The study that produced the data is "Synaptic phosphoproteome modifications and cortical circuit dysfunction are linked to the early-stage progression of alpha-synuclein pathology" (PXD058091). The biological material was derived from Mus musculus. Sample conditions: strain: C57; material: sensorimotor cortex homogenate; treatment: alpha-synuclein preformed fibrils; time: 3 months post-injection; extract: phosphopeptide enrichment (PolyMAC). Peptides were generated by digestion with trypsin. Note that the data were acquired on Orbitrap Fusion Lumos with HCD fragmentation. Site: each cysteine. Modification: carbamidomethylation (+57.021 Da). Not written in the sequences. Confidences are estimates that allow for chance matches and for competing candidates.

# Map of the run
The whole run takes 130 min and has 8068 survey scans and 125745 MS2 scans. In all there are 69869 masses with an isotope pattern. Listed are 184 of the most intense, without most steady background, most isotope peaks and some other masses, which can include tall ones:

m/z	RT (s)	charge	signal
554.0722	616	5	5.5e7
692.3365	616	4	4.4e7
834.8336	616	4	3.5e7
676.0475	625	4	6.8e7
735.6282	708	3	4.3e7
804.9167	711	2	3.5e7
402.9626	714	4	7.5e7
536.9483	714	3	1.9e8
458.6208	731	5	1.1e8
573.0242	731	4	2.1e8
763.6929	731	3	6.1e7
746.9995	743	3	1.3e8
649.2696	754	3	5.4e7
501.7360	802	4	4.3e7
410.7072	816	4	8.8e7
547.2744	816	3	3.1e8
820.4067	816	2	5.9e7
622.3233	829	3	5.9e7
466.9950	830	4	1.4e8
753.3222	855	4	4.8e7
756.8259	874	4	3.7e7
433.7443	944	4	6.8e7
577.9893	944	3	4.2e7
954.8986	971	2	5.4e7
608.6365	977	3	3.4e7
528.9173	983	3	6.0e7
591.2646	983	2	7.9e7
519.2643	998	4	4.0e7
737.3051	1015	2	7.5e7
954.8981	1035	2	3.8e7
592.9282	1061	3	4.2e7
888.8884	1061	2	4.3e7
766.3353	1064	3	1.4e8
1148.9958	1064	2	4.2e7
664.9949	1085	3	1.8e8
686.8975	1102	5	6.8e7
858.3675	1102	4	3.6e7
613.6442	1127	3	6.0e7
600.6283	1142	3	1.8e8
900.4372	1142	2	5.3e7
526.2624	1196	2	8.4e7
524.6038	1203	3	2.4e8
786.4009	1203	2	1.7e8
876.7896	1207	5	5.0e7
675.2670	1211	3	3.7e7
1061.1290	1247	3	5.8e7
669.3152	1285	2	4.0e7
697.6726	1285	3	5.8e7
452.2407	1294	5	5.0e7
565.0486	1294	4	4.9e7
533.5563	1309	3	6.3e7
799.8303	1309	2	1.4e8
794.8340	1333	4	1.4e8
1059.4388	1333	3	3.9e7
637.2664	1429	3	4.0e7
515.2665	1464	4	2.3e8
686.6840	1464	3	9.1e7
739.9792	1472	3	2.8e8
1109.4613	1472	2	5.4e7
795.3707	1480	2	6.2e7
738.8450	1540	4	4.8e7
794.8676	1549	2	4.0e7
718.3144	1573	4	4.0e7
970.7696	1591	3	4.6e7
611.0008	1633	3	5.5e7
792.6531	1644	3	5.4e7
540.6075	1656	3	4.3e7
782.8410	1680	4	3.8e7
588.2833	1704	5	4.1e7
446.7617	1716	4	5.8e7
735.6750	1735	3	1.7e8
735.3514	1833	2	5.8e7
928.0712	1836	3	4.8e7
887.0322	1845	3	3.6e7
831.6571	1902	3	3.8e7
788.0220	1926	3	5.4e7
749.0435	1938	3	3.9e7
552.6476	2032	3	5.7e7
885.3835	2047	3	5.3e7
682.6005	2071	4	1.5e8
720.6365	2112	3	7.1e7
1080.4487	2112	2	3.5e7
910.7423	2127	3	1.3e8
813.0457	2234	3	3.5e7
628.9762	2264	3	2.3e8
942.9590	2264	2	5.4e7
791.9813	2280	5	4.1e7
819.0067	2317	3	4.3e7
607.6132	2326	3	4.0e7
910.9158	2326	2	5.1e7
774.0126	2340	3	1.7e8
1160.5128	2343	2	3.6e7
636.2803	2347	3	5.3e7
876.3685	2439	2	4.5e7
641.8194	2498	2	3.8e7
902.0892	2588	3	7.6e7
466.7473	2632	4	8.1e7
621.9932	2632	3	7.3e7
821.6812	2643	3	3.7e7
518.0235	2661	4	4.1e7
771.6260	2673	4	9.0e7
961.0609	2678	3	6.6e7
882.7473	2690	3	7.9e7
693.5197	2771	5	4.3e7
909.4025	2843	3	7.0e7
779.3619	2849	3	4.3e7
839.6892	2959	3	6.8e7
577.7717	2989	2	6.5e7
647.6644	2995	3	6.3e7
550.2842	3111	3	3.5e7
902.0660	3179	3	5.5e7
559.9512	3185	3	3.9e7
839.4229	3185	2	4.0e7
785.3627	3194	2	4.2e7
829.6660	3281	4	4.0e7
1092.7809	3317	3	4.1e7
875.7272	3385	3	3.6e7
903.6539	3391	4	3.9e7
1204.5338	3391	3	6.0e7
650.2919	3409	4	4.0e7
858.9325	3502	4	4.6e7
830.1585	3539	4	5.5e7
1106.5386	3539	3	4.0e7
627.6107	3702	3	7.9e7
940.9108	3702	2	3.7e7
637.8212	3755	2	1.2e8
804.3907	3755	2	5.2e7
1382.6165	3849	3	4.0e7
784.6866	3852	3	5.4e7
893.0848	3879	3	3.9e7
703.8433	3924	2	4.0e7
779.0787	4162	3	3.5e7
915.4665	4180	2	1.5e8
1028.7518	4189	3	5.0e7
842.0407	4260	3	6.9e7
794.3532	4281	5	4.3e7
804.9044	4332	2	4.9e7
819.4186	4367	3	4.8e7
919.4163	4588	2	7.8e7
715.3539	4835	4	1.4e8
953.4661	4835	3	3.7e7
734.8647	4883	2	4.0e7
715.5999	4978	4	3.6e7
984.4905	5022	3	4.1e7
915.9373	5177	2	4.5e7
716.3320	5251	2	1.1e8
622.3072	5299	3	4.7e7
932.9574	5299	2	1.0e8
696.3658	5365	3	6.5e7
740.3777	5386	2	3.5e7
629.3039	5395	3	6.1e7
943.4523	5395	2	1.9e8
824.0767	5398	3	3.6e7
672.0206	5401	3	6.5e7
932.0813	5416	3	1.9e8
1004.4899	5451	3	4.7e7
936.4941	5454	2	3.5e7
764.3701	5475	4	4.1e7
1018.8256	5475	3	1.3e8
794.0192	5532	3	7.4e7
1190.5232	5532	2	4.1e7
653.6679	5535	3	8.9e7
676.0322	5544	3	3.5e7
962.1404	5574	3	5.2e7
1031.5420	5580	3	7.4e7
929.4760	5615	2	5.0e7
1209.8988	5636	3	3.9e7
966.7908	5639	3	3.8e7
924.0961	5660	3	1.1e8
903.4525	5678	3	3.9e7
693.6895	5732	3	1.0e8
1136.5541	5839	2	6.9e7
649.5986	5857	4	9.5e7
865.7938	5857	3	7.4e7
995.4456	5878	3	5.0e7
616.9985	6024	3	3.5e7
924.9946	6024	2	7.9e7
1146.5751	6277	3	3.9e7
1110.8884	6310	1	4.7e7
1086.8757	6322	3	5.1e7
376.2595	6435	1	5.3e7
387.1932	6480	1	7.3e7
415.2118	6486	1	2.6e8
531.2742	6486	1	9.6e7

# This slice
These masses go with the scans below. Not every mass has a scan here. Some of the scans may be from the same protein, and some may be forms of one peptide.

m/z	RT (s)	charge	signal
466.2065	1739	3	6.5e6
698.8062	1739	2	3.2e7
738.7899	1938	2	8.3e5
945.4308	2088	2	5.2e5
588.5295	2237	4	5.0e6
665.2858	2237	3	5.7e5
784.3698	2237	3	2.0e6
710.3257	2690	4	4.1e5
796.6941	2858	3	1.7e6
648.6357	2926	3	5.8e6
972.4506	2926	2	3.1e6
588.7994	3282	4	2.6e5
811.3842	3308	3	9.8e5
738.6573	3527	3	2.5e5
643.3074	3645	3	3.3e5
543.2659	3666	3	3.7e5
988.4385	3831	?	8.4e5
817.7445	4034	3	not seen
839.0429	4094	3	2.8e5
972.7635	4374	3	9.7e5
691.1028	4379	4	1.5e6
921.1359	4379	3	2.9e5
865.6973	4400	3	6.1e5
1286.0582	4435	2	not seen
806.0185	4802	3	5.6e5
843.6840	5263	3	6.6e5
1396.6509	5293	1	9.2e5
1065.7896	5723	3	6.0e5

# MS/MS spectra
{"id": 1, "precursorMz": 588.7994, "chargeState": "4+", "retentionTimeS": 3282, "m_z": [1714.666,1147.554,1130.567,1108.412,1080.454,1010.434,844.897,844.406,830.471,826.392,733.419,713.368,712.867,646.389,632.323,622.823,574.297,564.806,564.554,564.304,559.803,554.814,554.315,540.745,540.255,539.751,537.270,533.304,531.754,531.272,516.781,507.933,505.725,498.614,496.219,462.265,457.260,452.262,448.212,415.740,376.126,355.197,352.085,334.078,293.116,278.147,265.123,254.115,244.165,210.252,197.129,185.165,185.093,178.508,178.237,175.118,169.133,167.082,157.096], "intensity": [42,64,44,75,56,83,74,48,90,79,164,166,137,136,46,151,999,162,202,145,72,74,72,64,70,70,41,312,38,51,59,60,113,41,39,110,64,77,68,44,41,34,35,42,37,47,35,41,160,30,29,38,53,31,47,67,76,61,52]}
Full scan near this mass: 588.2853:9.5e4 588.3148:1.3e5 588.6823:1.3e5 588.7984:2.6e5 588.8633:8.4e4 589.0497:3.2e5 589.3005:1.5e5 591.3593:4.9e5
Sequences that fit:
- ARPRPLPDEDPPT(+79.97)PSIASLSR	high
Peak assignments: 574.297: b(10)++ | 533.304: y(5) | 564.554: precursor-H3PO4++++ 13C | 713.368: b(13)-H3PO4++ 13C | 733.419: y(7) | 564.806: precursor-H3PO4++++ 13C2 | 622.823: b(11)++ | 564.304: precursor-H3PO4++++ | 712.867: b(13)-H3PO4++ | 646.389: y(6) | 462.265: y(4) | 830.471: y(8) | 452.262: b(8)++ | 844.897: b(15)-H2O++ | 554.814: y(11)-H3PO4++ 13C | 554.315: y(11)-H3PO4++ | 175.118: y(1) | 457.260: y(9)-H3PO4++ | 167.082: PS-H2O internal | 516.781: b(9)++ | 185.093: PS internal | 157.096: PS-CO internal | 415.740: y(8)++ | 1130.567: b(10)-NH3 | 376.126: PPT(+79.97) internal

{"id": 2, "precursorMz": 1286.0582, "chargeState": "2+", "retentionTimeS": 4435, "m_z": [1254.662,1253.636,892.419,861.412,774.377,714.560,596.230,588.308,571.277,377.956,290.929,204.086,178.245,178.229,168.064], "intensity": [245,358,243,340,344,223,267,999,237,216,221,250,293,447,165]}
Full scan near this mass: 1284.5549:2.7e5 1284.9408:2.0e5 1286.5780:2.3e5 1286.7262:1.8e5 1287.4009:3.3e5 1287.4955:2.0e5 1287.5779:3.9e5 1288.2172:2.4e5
Sequences that fit:
- ATETAEEEDDQPLS(+79.97)LSWPTNTR picked at isotope +1	low
- ATET(+79.97)AEEEDDQPLSLSWPTNTR picked at isotope +1	very low
- AT(+79.97)ETAEEEDDQPLSLSWPTNTR picked at isotope +1	very low
The doubt is over which residue is modified.
Peak assignments for the first candidate: 588.308: y(5) | 774.377: y(6) | 861.412: y(7) | 571.277: y(5)-NH3

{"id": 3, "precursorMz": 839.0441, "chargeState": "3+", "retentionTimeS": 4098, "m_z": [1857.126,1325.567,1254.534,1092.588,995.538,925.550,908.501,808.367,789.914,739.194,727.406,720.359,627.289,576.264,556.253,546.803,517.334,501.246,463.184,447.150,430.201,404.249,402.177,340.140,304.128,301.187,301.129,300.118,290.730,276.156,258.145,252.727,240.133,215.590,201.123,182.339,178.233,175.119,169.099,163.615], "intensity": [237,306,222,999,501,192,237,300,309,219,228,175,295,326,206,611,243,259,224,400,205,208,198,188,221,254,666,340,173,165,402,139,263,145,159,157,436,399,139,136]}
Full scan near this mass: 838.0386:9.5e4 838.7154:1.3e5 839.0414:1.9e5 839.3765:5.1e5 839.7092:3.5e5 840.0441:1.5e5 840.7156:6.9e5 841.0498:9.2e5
Sequences that fit:
- HYTVGSYDS(+79.97)FDAPSDYIIKEK	medium
- HYTVGS(+79.97)YDSFDAPSDYIIKEK	very low
The doubt is over which residue is modified.
Peak assignments for the first candidate: 1092.588: y(9) | 301.129: b(2) | 546.803: y(9)++ | 995.538: y(8) | 258.145: y(2)-H2O | 300.118: PSD internal | 576.264: PSDYI internal | 808.367: b(7) | 627.289: b(6)-H2O | 501.246: b(4) | 517.334: y(4) | 908.501: y(7) | 463.184: PSDY internal | 404.249: y(3) | 402.177: b(3) | 276.156: y(2) | 201.123: TV internal | 169.099: AP internal

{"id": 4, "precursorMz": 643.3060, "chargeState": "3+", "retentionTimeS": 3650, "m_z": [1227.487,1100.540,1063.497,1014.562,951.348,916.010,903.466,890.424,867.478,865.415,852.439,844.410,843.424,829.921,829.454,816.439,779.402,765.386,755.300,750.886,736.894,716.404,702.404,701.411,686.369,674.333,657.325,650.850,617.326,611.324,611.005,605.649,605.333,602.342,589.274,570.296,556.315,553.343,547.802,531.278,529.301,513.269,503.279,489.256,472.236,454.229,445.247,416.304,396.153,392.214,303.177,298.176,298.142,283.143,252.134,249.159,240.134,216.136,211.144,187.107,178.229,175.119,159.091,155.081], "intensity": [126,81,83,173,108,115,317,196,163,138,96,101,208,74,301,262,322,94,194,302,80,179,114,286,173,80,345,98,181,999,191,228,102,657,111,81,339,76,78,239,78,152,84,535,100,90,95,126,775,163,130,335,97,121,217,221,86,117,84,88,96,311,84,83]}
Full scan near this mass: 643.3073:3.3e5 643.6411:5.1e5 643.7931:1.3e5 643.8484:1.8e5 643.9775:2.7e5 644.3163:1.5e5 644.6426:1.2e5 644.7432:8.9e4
Sequences that fit:
- YLKEAMECSDVIWQR	high
Peak assignments: 602.342: y(4) | 489.256: y(3) | 903.466: y(7) | 175.119: y(1) | 701.411: y(5) | 816.439: y(6) | 249.159: a(2) | 865.415: b(7) | 303.177: y(2) | 1227.487: b(10) | 605.333: b(5) | 472.236: y(3)-NH3 | 159.091: immonium W | 1063.497: y(8)

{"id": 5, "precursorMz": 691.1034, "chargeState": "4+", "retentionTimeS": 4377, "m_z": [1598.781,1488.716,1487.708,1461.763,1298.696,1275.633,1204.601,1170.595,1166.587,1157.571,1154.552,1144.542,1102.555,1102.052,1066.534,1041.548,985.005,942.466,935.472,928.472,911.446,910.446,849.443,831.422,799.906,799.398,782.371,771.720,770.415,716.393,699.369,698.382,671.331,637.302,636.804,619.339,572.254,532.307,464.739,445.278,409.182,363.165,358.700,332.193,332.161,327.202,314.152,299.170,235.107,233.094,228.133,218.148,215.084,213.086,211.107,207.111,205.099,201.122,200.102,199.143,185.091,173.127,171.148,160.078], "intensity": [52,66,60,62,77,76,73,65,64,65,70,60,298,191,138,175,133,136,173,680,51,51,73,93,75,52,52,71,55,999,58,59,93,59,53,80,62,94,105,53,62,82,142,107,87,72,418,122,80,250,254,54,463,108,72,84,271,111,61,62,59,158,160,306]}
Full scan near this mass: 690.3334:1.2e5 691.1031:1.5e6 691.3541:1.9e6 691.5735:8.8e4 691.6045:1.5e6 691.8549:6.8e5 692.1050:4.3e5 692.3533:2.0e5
Sequences that fit:
- MTVVQAYVGDVHYKEIPDPSSINAK	high
Peak assignments: 716.393: y(7) | 928.472: y(9) | 215.084: b(2)-H2O | 314.152: b(3)-H2O | 1102.555: y(20)++ 13C | 205.099: a(2) | 228.133: VQ internal | 233.094: b(2) | 1102.052: y(20)++ | 1041.548: y(10) | 935.472: y(17)++ | 171.148: VV-CO internal | 358.700: y(7)++ | 1066.534: y(19)++ | 985.005: y(18)++ | 299.170: VQA internal | 201.122: y(2)-NH3 | 213.086: PD internal | 332.193: y(3) | 464.739: y(9)++ | 532.307: y(5) | 831.422: y(8) | 332.161: b(3) | 207.111: AY-CO internal | 363.165: QAY internal | 619.339: y(6) | 235.107: AY internal | 1298.696: y(12) | 799.906: y(14)++ | 849.443: y(15)++ | 327.202: VVQ internal | 1157.571: y(21)-NH3++ | 1170.595: y(11) | 409.182: GDVH internal | 1461.763: y(13) | 199.143: VV internal | 200.102: QA internal | 185.091: PS internal | 698.382: y(7)-H2O | 699.369: y(7)-NH3 | 218.148: y(2) | 445.278: y(4) | 911.446: y(9)-NH3 | 910.446: y(9)-H2O

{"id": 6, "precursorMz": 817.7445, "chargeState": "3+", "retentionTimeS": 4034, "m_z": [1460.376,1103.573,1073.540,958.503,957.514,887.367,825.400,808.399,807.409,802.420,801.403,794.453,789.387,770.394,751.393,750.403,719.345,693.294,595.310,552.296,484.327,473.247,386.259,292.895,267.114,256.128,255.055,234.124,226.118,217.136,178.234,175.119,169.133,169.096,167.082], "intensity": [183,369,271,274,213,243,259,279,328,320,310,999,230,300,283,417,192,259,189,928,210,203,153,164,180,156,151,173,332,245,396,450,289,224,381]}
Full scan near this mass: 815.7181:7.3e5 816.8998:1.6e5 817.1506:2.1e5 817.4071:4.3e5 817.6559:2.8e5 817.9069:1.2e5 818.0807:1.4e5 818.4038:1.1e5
Sequences that fit: unidentified

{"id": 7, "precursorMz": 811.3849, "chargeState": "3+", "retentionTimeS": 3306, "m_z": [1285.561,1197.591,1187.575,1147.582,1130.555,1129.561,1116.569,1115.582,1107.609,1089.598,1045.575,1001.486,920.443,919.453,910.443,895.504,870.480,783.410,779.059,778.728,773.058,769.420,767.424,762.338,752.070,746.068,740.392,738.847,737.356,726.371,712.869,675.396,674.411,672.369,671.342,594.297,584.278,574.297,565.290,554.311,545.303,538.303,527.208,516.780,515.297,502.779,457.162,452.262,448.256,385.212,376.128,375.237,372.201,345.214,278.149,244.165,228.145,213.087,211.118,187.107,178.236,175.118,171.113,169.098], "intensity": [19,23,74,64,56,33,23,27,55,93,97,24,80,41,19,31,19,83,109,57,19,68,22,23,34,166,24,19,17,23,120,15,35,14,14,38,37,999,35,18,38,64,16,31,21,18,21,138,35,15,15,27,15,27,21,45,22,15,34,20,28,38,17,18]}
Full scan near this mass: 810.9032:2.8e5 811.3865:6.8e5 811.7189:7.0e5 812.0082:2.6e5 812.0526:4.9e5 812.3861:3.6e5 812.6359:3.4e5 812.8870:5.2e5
Relative to scan 1, the neutral mass is about 79.96 Da heavier. Recurring here: that scan's b(8)++, b(9)++, b(10)++ and y(1). Shifted by that mass: scan 1's y(8) to 910.443.
Sequences that fit:
- ARPRPLPDEDPPT(+79.97)PSIAS(+79.97)LSR	medium
- ARPRPLPDEDPPT(+79.97)PSIASLS(+79.97)R	very low
- ARPRPLPDEDPPT(+79.97)PS(+79.97)IASLSR	very low
The doubt is over which residue is modified.
Peak assignments for the first candidate: 574.297: b(10)++ | 452.262: b(8)++ | 712.869: b(13)-H3PO4++ | 779.059: precursor-H3PO4+++ 13C | 1187.575: y(11)-H3PO4 | 1147.582: b(10) | 778.728: precursor-H3PO4+++ | 1130.555: b(10)-NH3 | 175.118: y(1) | 594.297: y(11)-H3PO4++ | 674.411: b(6)-NH3 | 565.290: b(10)-H2O++ | 211.118: b(2)-NH3 | 1129.561: b(10)-H2O | 516.780: b(9)++ | 375.237: y(3) | 228.145: b(2) | 515.297: y(5)-H3PO4 | 910.443: y(8) | 1285.561: y(11) | 213.087: PD internal | 376.128: PPT(+79.97) internal | 671.342: b(12)++

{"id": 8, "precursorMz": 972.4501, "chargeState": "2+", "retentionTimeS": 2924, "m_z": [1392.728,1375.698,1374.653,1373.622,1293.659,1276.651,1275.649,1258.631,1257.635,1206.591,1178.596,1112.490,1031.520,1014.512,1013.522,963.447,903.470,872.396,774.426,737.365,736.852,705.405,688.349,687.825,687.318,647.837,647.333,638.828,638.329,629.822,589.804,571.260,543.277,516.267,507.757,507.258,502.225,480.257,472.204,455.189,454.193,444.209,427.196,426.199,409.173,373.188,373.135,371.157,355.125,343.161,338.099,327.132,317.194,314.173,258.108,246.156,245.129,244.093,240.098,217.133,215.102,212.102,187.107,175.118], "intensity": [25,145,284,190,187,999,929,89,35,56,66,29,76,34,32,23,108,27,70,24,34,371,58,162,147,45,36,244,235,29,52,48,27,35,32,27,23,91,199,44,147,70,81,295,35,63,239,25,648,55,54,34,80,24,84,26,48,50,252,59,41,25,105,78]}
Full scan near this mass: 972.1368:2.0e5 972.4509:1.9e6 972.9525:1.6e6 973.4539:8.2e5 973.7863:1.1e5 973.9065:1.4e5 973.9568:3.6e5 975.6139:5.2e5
Sequences that fit:
- EQDVVPFQES(+79.97)PKYAAR	high
Peak assignments: 1276.651: y(11)-H3PO4 13C | 1275.649: y(11)-H3PO4 | 355.125: b(3)-H2O | 705.405: y(6) | 240.098: b(2)-H2O | 638.828: y(11)-H3PO4++ 13C | 373.135: b(3) | 638.329: y(11)-H3PO4++ | 472.204: b(4) | 1373.622: y(11) | 687.825: y(11)++ 13C | 454.193: b(4)-H2O | 687.318: y(11)++ | 903.470: y(8)-H3PO4 | 187.107: DV-CO internal | 480.257: y(4) | 258.108: b(2) | 317.194: y(3) | 175.118: y(1) | 1031.520: y(9)-H3PO4 | 444.209: a(4) | 774.426: y(7)-H3PO4 | 1178.596: y(10)-H3PO4 | 373.188: PFQ internal | 217.133: PF-CO internal | 343.161: QDV internal | 589.804: y(10)-H3PO4++ | 244.093: QD internal | 245.129: PF internal | 215.102: DV internal | 516.267: y(9)-H3PO4++ | 736.852: y(12)++ | 872.396: y(7) | 246.156: y(2) | 314.173: DVV internal | 963.447: precursor-H2O++

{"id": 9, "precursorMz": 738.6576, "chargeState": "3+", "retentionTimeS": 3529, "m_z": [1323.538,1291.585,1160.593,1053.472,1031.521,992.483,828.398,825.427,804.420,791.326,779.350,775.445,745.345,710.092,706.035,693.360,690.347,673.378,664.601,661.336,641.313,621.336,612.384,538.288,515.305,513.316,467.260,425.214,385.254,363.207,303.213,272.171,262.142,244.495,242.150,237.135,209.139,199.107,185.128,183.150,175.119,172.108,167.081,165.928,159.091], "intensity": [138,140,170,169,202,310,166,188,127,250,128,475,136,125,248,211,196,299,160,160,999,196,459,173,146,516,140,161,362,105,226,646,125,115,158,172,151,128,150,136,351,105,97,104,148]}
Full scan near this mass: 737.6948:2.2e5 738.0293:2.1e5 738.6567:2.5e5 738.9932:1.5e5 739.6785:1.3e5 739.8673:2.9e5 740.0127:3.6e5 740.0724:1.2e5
Sequences that fit:
- HVTSLTGEDS(+79.97)DGCYVQLPR	medium
- HVTSLT(+79.97)GEDSDGCYVQLPR	very low
The doubt is over which residue is modified.
Peak assignments for the first candidate: 272.171: y(2) | 513.316: y(4) | 775.445: y(6) | 612.384: y(5) | 385.254: y(3) | 175.119: y(1) | 992.483: y(8) | 621.336: b(6)-H2O | 237.135: b(2) | 425.214: b(4) | 242.150: QL internal | 209.139: a(2) | 1291.585: y(11)-H3PO4

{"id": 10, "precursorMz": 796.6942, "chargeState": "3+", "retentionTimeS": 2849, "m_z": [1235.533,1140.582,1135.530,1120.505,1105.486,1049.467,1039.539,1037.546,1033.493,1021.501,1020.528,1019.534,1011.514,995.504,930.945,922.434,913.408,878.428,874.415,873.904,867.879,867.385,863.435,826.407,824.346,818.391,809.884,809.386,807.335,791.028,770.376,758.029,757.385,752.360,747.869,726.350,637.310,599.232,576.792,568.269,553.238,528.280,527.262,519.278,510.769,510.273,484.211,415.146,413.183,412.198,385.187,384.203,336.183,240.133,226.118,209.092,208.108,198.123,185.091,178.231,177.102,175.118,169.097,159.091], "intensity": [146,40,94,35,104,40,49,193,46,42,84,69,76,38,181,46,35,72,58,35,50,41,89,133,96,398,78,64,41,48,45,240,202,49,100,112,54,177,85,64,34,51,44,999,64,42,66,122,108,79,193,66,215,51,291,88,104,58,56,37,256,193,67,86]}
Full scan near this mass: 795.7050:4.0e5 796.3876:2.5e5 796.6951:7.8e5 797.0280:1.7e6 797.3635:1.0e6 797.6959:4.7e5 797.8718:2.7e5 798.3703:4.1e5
Sequences that fit:
- QPGFPQPSPSDDPSLS(+79.97)PRQDR	medium
- QPGFPQPSPSDDPS(+79.97)LSPRQDR	very low
The doubt is over which residue is modified.
Peak assignments for the first candidate: 519.278: y(9)-H3PO4++ | 818.391: y(15)-H3PO4++ | 226.118: b(2) | 336.183: y(5)++ | 175.118: y(1) | 1037.546: y(9)-H3PO4 | 930.945: y(17)-H3PO4++ | 599.232: PSPSDD internal | 1235.533: b(12)-H2O | 415.146: PSDD internal | 726.350: y(13)-H3PO4++ | 413.183: b(4)-NH3 | 208.108: b(2)-H2O | 1135.530: y(9) | 209.092: b(2)-NH3 | 576.792: y(10)-H3PO4++ | 412.198: b(4)-H2O | 568.269: y(9)++ | 198.123: a(2) | 185.091: PS internal | 637.310: b(6)-H2O | 867.879: y(15)++ 13C | 752.360: b(7) | 791.028: precursor-NH3+++ | 527.262: b(5) | 867.385: y(15)++ | 1120.505: b(11)-H2O

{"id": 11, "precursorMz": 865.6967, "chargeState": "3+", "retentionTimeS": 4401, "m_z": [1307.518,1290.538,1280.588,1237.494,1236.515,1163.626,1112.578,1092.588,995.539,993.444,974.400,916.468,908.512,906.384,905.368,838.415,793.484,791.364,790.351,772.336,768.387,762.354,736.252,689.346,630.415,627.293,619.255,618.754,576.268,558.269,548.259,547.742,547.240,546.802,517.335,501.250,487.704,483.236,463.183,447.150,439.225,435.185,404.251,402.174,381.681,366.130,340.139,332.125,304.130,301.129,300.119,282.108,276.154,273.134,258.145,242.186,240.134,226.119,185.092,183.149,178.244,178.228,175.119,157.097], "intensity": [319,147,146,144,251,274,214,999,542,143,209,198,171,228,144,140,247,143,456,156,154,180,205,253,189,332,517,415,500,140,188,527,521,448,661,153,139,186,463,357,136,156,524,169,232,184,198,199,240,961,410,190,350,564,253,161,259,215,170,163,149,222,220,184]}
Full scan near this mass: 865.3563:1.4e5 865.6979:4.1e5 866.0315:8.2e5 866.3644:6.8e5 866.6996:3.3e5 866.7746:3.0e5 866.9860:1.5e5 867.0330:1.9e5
Sequences that fit:
- HYTVGS(+79.97)YDS(+79.97)FDAPSDYIIKEK	high
Peak assignments: 1092.588: y(9) | 301.129: b(2) | 517.335: y(4) | 273.134: a(2) | 995.539: y(8) | 404.251: y(3) | 576.268: PSDYI internal | 463.183: PSDY internal | 790.351: b(7)-H3PO4 | 546.802: y(9)++ | 300.119: PSD internal | 276.154: y(2) | 627.293: b(6)-H3PO4 | 1163.626: y(10) | 258.145: y(2)-H2O | 689.346: PSDYII internal | 793.484: y(6) | 282.108: PSD-H2O internal | 630.415: y(5) | 483.236: b(4)-H2O | 366.130: SDY internal | 157.097: VG internal | 908.512: y(7) | 185.092: PS internal | 402.174: b(3) | 242.186: IK internal | 501.250: b(4) | 905.368: b(8)-H3PO4 | 558.269: b(5)

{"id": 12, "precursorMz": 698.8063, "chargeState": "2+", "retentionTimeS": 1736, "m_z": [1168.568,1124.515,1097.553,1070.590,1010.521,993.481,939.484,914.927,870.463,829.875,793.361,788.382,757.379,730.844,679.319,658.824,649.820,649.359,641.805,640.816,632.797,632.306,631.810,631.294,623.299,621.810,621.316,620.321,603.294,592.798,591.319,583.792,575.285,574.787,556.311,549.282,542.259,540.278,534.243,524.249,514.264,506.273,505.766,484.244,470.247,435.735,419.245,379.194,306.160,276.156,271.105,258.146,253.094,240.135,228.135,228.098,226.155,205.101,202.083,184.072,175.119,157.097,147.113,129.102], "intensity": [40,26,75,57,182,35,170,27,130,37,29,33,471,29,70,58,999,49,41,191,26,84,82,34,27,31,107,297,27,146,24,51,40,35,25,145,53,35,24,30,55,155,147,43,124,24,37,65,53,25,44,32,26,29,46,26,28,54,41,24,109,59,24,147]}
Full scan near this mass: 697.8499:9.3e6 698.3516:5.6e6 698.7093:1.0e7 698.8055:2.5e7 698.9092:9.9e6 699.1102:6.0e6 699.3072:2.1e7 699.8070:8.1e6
Sequences that fit:
- GGSSAS(+79.97)LHNSLMR	high
Peak assignments: 649.820: precursor-H3PO4++ | 757.379: y(6) | 620.321: y(5) | 1010.521: y(9)-H3PO4 | 939.484: y(8)-H3PO4 | 506.273: y(4) | 505.766: y(9)-H3PO4++ | 592.798: y(11)-H3PO4++ | 549.282: y(10)-H3PO4++ | 870.463: y(7) | 470.247: y(8)-H3PO4++ | 175.119: y(1) | 1097.553: y(10)-H3PO4 | 679.319: b(8)-H3PO4 | 379.194: y(6)++ | 542.259: b(7)-H3PO4 | 306.160: y(2) | 271.105: b(4)-H2O | 202.083: b(3) | 419.245: y(3) | 993.481: b(11)-H3PO4 | 793.361: b(9)-H3PO4 | 603.294: y(5)-NH3 | 1124.515: b(12)-H3PO4 | 435.735: y(7)++ | 184.072: b(3)-H2O

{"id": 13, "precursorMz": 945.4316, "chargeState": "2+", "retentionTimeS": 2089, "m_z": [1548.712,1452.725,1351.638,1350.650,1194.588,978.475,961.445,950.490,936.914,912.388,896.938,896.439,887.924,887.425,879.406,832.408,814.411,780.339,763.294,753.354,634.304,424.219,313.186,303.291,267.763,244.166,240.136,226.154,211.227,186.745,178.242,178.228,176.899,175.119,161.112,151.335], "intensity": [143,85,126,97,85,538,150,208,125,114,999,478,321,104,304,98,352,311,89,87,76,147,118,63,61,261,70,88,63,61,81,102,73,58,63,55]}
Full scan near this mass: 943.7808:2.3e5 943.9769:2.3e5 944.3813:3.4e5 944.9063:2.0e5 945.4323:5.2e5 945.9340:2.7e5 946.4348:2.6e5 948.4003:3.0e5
Sequences that fit:
- NHREQDVVPFQES(+79.97)PK	fairly high
Peak assignments: 896.938: precursor-H3PO4++ 13C | 978.475: b(8) | 896.439: precursor-H3PO4++ | 814.411: y(7)-H3PO4 | 780.339: b(6) | 879.406: b(7) | 244.166: y(2) | 961.445: b(8)-NH3 | 1548.712: b(13)-H3PO4 | 936.914: precursor-NH3++ | 313.186: y(3)-H3PO4 | 912.388: y(7) | 1350.650: b(11) | 226.154: y(2)-H2O

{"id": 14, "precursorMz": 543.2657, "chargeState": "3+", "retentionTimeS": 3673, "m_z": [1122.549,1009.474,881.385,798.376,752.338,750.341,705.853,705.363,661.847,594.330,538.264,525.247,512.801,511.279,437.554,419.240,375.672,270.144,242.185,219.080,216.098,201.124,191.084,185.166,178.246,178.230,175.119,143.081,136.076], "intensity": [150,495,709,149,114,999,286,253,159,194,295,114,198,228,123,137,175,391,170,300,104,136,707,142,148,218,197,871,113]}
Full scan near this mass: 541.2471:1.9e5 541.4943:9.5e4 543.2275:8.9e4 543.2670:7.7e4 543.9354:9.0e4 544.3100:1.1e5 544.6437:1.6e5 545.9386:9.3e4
Sequences that fit:
- SMSTVIKMPDESFR	high
Peak assignments: 750.341: y(6) | 881.385: y(7) | 191.084: a(2) | 1009.474: y(8) | 219.080: b(2) | 538.264: y(4) | 705.363: y(12)++ | 175.119: y(1) | 375.672: y(6)++ | 242.185: IK internal | 661.847: y(11)++ | 1122.549: y(9) | 201.124: TV internal

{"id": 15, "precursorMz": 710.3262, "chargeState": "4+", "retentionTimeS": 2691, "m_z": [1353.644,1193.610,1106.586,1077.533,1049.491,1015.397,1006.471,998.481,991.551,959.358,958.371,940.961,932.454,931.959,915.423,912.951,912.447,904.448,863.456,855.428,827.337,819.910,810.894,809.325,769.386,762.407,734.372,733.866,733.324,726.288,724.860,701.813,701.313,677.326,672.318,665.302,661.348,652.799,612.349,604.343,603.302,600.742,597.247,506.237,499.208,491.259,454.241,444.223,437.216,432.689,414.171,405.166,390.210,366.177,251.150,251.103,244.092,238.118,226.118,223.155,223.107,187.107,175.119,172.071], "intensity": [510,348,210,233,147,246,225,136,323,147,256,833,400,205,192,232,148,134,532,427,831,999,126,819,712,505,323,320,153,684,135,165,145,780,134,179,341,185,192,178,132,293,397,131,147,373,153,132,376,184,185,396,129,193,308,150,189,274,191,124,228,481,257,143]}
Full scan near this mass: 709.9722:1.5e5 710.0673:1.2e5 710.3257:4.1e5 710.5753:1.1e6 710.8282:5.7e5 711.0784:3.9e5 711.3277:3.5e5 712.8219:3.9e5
Sequences that fit:
- HLDACETMGNATAICSDKTGTLTTNR	high
Peak assignments: 819.910: y(15)++ | 940.961: y(18)++ | 827.337: b(7) | 809.325: b(7)-H2O | 677.326: y(12)++ | 769.386: y(14)++ | 726.288: b(6) | 863.456: y(8) | 1353.644: y(12) | 762.407: y(7) | 855.428: y(16)++ | 932.454: y(18)-NH3++ | 597.247: b(5) | 405.166: b(7)-H2O++ | 437.216: b(4) | 491.259: y(4) | 1193.610: y(11) | 991.551: y(9) | 734.372: y(13)++ 13C | 733.866: y(13)++ | 251.150: b(2) | 600.742: b(11)++ | 175.119: y(1) | 958.371: b(8) | 1015.397: b(9) | 912.951: y(17)++ 13C | 1006.471: y(19)++ | 1106.586: y(10) | 931.959: y(18)-H2O++ | 366.177: b(3) | 414.171: b(7)++ | 604.343: y(5) | 912.447: y(17)++ | 172.071: GN internal | 724.860: y(13)-H2O++ | 390.210: y(3) | 223.155: a(2)

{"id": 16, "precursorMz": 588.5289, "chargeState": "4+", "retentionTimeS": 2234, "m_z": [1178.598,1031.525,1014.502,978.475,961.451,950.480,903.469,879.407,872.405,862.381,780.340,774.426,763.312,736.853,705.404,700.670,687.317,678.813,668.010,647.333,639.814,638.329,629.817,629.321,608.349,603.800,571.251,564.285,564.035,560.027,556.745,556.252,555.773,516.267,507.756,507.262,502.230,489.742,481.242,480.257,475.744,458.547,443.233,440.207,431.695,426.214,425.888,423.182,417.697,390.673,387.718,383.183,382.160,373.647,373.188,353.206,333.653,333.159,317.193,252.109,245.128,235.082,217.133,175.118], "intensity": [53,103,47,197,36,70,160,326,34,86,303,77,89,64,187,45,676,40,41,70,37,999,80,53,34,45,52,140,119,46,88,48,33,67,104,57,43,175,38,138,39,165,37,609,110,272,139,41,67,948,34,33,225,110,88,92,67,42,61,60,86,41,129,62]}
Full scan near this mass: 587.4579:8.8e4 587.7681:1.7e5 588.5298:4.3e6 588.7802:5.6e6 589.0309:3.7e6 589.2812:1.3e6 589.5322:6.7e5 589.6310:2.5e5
Relative to scan 8, the neutral mass is about 407.20 Da heavier. Recurring here: scan 8's y(1), y(3), y(4), y(6), y(7), y(11)++ and y(12)++. Shifted by that mass: that scan's b(3) to 780.340 (b(6) here), b(4) to 879.407 (b(7) here).
Sequences that fit:
- NHREQDVVPFQES(+79.97)PKYAAR	high
Peak assignments: 638.329: y(11)-H3PO4++ | 390.673: b(6)++ | 687.317: y(11)++ | 440.207: b(7)++ | 879.407: b(7) | 780.340: b(6) | 382.160: b(6)-NH3++ | 978.475: b(8) | 705.404: y(6) | 489.742: b(8)++ | 458.547: y(11)+++ | 903.469: y(8)-H3PO4 | 564.285: precursor-H3PO4++++ 13C | 480.257: y(4) | 217.133: PF-CO internal | 564.035: precursor-H3PO4++++ | 431.695: b(7)-NH3++ | 1031.525: y(9)-H3PO4 | 353.206: y(6)++ | 763.312: b(6)-NH3 | 556.745: y(9)-NH3++ | 373.188: PFQ internal | 245.128: PF internal | 862.381: b(7)-NH3 | 774.426: y(7)-H3PO4 | 950.480: a(8) | 516.267: y(9)-H3PO4++ | 736.853: y(12)++ | 175.118: y(1) | 317.193: y(3) | 252.109: b(2) | 1178.598: y(10)-H3PO4 | 556.252: y(9)-H2O++ | 700.670: y(17)+++ | 502.230: PFQE internal | 333.159: b(5)++ | 235.082: b(2)-NH3 | 961.451: b(8)-NH3 | 387.718: y(7)-H3PO4++ | 872.405: y(7) | 608.349: y(5)

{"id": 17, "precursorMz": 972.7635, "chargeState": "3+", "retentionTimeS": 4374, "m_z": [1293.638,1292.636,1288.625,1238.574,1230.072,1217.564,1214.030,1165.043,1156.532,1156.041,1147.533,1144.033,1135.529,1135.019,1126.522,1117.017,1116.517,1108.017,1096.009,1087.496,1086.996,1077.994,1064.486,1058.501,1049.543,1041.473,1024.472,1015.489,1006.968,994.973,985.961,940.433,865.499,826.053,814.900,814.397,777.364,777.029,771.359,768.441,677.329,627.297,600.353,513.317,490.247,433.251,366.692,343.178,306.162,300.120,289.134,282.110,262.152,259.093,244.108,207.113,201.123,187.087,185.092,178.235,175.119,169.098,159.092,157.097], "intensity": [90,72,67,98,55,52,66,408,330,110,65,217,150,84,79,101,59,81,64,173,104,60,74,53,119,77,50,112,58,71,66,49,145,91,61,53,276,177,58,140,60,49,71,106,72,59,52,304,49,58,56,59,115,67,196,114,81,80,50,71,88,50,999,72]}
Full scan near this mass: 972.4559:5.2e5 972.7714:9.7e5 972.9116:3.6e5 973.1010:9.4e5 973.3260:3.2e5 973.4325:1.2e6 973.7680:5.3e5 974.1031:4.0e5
Sequences that fit:
- VGWFPSDCLEEVANRS(+79.97)QEGRQESR	fairly high
Peak assignments: 159.092: immonium W | 1165.043: y(20)-H3PO4++ | 343.178: b(3) | 262.152: y(2) | 1015.489: y(17)-H3PO4++ | 1117.017: y(19)-H3PO4++ 13C | 1238.574: y(21)-H3PO4++ | 175.119: y(1) | 490.247: b(4) | 157.097: b(2) | 1214.030: y(20)++ | 814.900: y(14)-H3PO4++ 13C | 282.110: PSD-H2O internal | 1116.517: y(19)-H3PO4++ | 300.120: PSD internal | 771.359: b(7)-H2O | 1058.501: y(9)-H3PO4 | 814.397: y(14)-H3PO4++ | 366.692: y(6)++

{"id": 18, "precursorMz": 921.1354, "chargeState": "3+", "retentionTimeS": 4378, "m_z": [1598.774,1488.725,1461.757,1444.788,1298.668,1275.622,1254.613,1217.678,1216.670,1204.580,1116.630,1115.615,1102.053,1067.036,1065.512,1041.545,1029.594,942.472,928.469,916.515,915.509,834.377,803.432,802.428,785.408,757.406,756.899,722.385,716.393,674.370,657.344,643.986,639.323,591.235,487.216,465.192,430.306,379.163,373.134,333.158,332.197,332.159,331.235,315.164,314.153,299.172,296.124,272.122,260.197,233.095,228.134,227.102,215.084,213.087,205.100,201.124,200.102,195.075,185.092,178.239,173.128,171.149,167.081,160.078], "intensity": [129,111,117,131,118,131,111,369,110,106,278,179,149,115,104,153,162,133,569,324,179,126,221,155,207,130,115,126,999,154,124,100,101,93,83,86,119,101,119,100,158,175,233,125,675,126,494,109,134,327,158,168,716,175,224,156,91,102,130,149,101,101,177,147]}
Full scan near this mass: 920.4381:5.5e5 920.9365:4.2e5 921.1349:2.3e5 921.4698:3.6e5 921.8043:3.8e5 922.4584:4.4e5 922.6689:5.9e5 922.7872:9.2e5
Same neutral mass as scan 5, at another charge and at about the same time. Recurring here: scan 5's b(2), b(3), y(3), y(7), y(9), y(10), y(13) and y(20)++.
Sequences that fit:
- MTVVQAYVGDVHYKEIPDPSSINAK	fairly high
Peak assignments: 716.393: y(7) | 215.084: b(2)-H2O | 314.153: b(3)-H2O | 928.469: y(9) | 233.095: b(2) | 205.100: a(2) | 332.159: b(3) | 332.197: y(3) | 201.124: y(2)-NH3 | 1041.545: y(10) | 1102.053: y(20)++ | 299.172: VQA internal | 722.385: y(13)-H2O++ | 315.164: y(3)-NH3 | 1461.757: y(13) | 272.122: VGD internal

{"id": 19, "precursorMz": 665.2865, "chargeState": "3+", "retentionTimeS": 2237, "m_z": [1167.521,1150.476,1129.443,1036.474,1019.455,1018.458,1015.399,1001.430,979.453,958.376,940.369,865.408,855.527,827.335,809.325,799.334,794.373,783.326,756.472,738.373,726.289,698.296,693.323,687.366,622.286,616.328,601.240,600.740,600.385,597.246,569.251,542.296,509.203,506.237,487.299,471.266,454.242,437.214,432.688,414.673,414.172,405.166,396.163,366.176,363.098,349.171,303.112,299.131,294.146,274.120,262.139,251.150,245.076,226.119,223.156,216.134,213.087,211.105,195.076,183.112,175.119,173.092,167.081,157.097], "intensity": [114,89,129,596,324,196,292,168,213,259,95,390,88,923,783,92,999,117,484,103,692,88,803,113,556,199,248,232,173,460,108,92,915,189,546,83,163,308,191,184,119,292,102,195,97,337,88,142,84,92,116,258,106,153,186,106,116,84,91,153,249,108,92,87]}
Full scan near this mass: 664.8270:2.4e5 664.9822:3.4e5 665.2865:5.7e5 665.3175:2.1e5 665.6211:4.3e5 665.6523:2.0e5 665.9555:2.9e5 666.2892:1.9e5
Relative to scan 15, the neutral mass is about 844.44 Da lighter. The peaks in common include scan 15's b(4), b(5), b(6), b(7), b(7)++, b(8), b(9) and b(11)++. Moved by the same mass: scan 15's y(11) to 349.171 (y(3) here), y(12) to 509.203 (y(4) here).
Sequences that fit:
- HLDACETMGNATAICSDK	high
Peak assignments: 794.373: y(7) | 827.335: b(7) | 509.203: y(4) | 693.323: y(6) | 809.325: b(7)-H2O | 726.289: b(6) | 1036.474: y(10) | 622.286: y(5) | 597.246: b(5) | 865.408: y(8) | 349.171: y(3) | 1019.455: y(10)-NH3 | 437.214: b(4) | 405.166: b(7)-H2O++ | 1015.399: b(9) | 958.376: b(8) | 251.150: b(2) | 601.240: b(11)++ 13C | 600.740: b(11)++ | 979.453: y(9) | 1018.458: y(10)-H2O | 366.176: b(3) | 223.156: a(2) | 1129.443: b(10) | 414.172: b(7)++ | 262.139: y(2) | 1167.521: y(11) | 569.251: a(5) | 173.092: AT internal | 363.098: CSD internal | 940.369: b(8)-H2O | 274.120: IC internal | 303.112: MGN internal | 698.296: a(6)

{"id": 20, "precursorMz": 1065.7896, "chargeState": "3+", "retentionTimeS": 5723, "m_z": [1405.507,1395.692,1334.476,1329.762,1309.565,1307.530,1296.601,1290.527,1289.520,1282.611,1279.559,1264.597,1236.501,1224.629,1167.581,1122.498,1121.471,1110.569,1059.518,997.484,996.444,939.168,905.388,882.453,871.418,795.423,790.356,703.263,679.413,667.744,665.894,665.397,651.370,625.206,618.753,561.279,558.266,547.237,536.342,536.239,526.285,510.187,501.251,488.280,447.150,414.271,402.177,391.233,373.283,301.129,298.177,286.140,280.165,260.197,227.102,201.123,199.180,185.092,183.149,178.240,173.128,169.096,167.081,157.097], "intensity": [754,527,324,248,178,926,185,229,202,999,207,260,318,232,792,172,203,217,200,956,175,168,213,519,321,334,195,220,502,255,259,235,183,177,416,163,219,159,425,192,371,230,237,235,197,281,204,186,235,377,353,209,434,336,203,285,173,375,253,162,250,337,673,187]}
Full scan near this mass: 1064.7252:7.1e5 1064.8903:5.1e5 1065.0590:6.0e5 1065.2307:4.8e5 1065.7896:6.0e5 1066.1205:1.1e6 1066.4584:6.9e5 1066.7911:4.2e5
Sequences that fit:
- HYTVGS(+79.97)YDS(+79.97)FDAPSLIDGIDSGSDYIIK	fairly high
Peak assignments: 1282.611: y(12) | 997.484: y(9) | 1167.581: y(11) | 1405.507: b(12)-H3PO4 | 167.081: PS-H2O internal | 1395.692: y(13) | 882.453: y(8) | 280.165: PSL-H2O internal | 536.342: y(4) | 301.129: b(2) | 185.092: PS internal | 526.285: PSLID internal | 298.177: PSL internal | 169.096: AP internal | 260.197: y(2) | 795.423: y(7) | 1334.476: b(11)-H3PO4 | 201.123: TV internal | 1264.597: y(12)-H2O | 667.744: b(11)-H3PO4++ | 173.128: TV-CO internal | 501.251: b(4) | 373.283: y(3) | 703.263: b(12)-H3PO4++ | 558.266: b(5) | 1110.569: y(10) | 905.388: b(8)-H3PO4 | 286.140: IDG internal | 402.177: b(3) | 790.356: b(7)-H3PO4 | 157.097: VG internal | 651.370: y(5)

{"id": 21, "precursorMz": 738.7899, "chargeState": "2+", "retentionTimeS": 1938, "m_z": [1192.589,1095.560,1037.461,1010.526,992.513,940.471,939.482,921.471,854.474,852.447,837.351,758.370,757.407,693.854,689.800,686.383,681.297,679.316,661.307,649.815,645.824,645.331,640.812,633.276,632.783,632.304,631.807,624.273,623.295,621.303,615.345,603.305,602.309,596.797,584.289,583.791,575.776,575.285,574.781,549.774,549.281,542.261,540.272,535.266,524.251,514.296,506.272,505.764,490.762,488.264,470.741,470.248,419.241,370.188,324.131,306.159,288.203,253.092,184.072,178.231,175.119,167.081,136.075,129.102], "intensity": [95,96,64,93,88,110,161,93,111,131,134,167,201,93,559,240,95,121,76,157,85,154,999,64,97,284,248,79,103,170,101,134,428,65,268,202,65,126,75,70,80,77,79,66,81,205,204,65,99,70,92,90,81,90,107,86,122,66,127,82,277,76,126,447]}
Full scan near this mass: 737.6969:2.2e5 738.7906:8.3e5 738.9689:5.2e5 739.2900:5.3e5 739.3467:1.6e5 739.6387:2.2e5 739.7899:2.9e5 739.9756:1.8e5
Compared with scan 12, the neutral mass is about 79.97 Da heavier. The peaks in common include that scan's y(1), y(2) and y(3). Moved by the same mass: that scan's y(6) to 837.351.
Sequences that fit:
- GGS(+79.97)SASLHNS(+79.97)LMR	fairly high
- GGSS(+79.97)ASLHNS(+79.97)LMR	very low
The doubt is over which residue is modified.
Peak assignments for the first candidate: 689.800: precursor-H3PO4++ | 602.309: y(5)-H3PO4 | 175.119: y(1) | 939.482: y(8)-H3PO4 | 837.351: y(6) | 852.447: y(7)-H3PO4 | 184.072: b(3)-H3PO4 | 679.316: b(8)-H3PO4 | 632.783: y(11)-H3PO4++ | 1010.526: y(9)-H3PO4 | 370.188: y(6)-H3PO4++ | 470.248: y(8)-H3PO4++ | 306.159: y(2) | 419.241: y(3) | 549.281: y(10)-H3PO4++ | 542.261: b(7)-H3PO4 | 488.264: y(4)-H3PO4 | 505.764: y(9)-H3PO4++ | 1037.461: y(8)

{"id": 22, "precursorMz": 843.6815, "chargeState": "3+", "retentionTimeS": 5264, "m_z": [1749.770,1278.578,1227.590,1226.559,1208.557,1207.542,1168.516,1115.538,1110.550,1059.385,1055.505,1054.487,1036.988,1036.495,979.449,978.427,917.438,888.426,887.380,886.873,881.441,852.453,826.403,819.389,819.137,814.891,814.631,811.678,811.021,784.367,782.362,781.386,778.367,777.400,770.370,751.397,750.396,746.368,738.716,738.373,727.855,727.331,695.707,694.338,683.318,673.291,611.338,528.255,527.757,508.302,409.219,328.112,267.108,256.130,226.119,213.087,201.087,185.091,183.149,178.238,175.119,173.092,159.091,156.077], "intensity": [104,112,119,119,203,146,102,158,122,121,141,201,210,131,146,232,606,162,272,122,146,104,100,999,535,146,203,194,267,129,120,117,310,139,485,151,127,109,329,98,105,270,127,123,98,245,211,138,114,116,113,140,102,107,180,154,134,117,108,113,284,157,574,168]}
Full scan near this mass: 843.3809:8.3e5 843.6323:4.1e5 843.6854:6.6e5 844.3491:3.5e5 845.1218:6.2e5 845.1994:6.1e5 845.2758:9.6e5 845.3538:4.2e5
Sequences that fit:
- GLQGRS(+79.97)MS(+79.97)VPDDAHFSMMVFR picked at isotope +1	fairly high
Peak assignments: 917.438: y(7) | 770.370: y(6) | 175.119: y(1) | 978.427: b(9)-H3PO4 | 1054.487: y(8) | 528.255: y(8)++ 13C | 1036.495: y(8)-H2O | 1059.385: b(9)-NH3 | 527.757: y(8)++

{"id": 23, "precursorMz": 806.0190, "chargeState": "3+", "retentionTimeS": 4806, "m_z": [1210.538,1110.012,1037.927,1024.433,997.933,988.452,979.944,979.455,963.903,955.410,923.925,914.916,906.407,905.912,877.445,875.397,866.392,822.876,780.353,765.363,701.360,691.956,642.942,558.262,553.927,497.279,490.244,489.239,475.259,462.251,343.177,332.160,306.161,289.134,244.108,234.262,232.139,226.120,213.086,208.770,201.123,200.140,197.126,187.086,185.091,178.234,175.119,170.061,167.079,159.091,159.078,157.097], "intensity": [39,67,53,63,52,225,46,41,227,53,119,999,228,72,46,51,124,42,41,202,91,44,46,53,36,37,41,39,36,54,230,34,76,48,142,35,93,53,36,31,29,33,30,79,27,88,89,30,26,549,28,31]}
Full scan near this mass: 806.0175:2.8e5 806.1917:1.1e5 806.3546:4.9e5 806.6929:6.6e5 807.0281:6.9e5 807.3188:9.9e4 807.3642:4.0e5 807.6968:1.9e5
Against scan 17, the neutral mass is about 500.23 Da lighter. Recurring here: that scan's b(2), b(3), b(4) and y(1). Moved by the same mass, divided by the ion's charge: scan 17's y(20)++ to 963.903 (y(16)++ here).
Sequences that fit:
- VGWFPSDCLEEVANRS(+79.97)QEGR	high
Peak assignments: 914.916: y(16)-H3PO4++ | 159.091: immonium W | 343.177: b(3) | 963.903: y(16)++ | 988.452: y(17)-H3PO4++ | 765.363: y(13)-H3PO4++ | 244.108: GW internal | 866.392: y(15)-H3PO4++ | 232.139: y(2) | 175.119: y(1) | 462.251: a(4) | 558.262: y(5)-H3PO4 | 691.956: y(17)+++ | 822.876: y(14)-H3PO4++ | 490.244: b(4) | 979.455: b(17)-H3PO4++ | 489.239: y(4) | 332.160: FPS internal | 157.097: b(2) | 185.091: PS internal

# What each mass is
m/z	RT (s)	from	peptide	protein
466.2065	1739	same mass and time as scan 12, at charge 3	GGSSAS(+79.97)LHNSLMR	Slc24a2
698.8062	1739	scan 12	GGSSAS(+79.97)LHNSLMR	Slc24a2
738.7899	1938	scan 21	GGS(+79.97)SASLHNS(+79.97)LMR (site uncertain)	Slc24a2
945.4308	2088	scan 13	NHREQDVVPFQES(+79.97)PK	Shank1
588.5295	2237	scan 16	NHREQDVVPFQES(+79.97)PKYAAR	Shank1
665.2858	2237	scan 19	HLDACETMGNATAICSDK	Atp2b2 (or a close relative)
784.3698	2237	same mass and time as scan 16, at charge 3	NHREQDVVPFQES(+79.97)PKYAAR	Shank1
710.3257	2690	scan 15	HLDACETMGNATAICSDKTGTLTTNR	Atp2b2
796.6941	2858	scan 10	QPGFPQPSPSDDPSLS(+79.97)PRQDR (site uncertain)	Ppp1r14a
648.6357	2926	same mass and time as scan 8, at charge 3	EQDVVPFQES(+79.97)PKYAAR	Shank1
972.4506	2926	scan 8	EQDVVPFQES(+79.97)PKYAAR	Shank1
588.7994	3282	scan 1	ARPRPLPDEDPPT(+79.97)PSIASLSR	Cckbr
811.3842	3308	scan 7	ARPRPLPDEDPPT(+79.97)PSIAS(+79.97)LSR (site uncertain)	Cckbr
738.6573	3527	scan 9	HVTSLTGEDS(+79.97)DGCYVQLPR (site uncertain)	Cckbr
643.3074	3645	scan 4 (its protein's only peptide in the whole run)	YLKEAMECSDVIWQR	Lancl2 (rests on one peptide)
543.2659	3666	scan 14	SMSTVIKMPDESFR	Atp2b2
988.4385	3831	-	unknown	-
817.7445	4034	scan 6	unknown	-
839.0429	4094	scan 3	HYTVGSYDS(+79.97)FDAPSDYIIKEK (site uncertain)	a variant or close relative of Shank1
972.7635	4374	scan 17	VGWFPSDCLEEVANRS(+79.97)QEGRQESR	Shank1
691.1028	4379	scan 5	MTVVQAYVGDVHYKEIPDPSSINAK	Atp2b2
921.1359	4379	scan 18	MTVVQAYVGDVHYKEIPDPSSINAK	Atp2b2
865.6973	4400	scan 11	HYTVGS(+79.97)YDS(+79.97)FDAPSDYIIKEK	a variant or close relative of Shank1
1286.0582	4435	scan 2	ATETAEEEDDQPLS(+79.97)LSWPTNTR picked at isotope +1 (only a guess)	Slc24a2, if the peptide is right
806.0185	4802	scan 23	VGWFPSDCLEEVANRS(+79.97)QEGR	Shank1
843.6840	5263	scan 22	GLQGRS(+79.97)MS(+79.97)VPDDAHFSMMVFR picked at isotope +1	Shank1
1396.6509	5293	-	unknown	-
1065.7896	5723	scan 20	HYTVGS(+79.97)YDS(+79.97)FDAPSLIDGIDSGSDYIIK	Shank1

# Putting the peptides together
- Scans 1, 7 and 9: 2 peptides of Gastrin/cholecystokinin type B receptor (Cckbr, P56481). These scans cover residues 287-305 and 421-441 of its 453 residues.
- Scans 3, 8, 11, 13, 16, 17, 20, 22 and 23: 8 peptides of SH3 and multiple ankyrin repeat domains protein 1 (Shank1, D3YZU1) or of its close relatives.
- Scans 5, 14, 15, 18 and 19: 4 peptides of Plasma membrane calcium-transporting ATPase 2 (Atp2b2, Q9R0K7). These scans cover residues 438-488 and 563-576 of its 1198 residues. 1 of the peptides could also come from a close relative.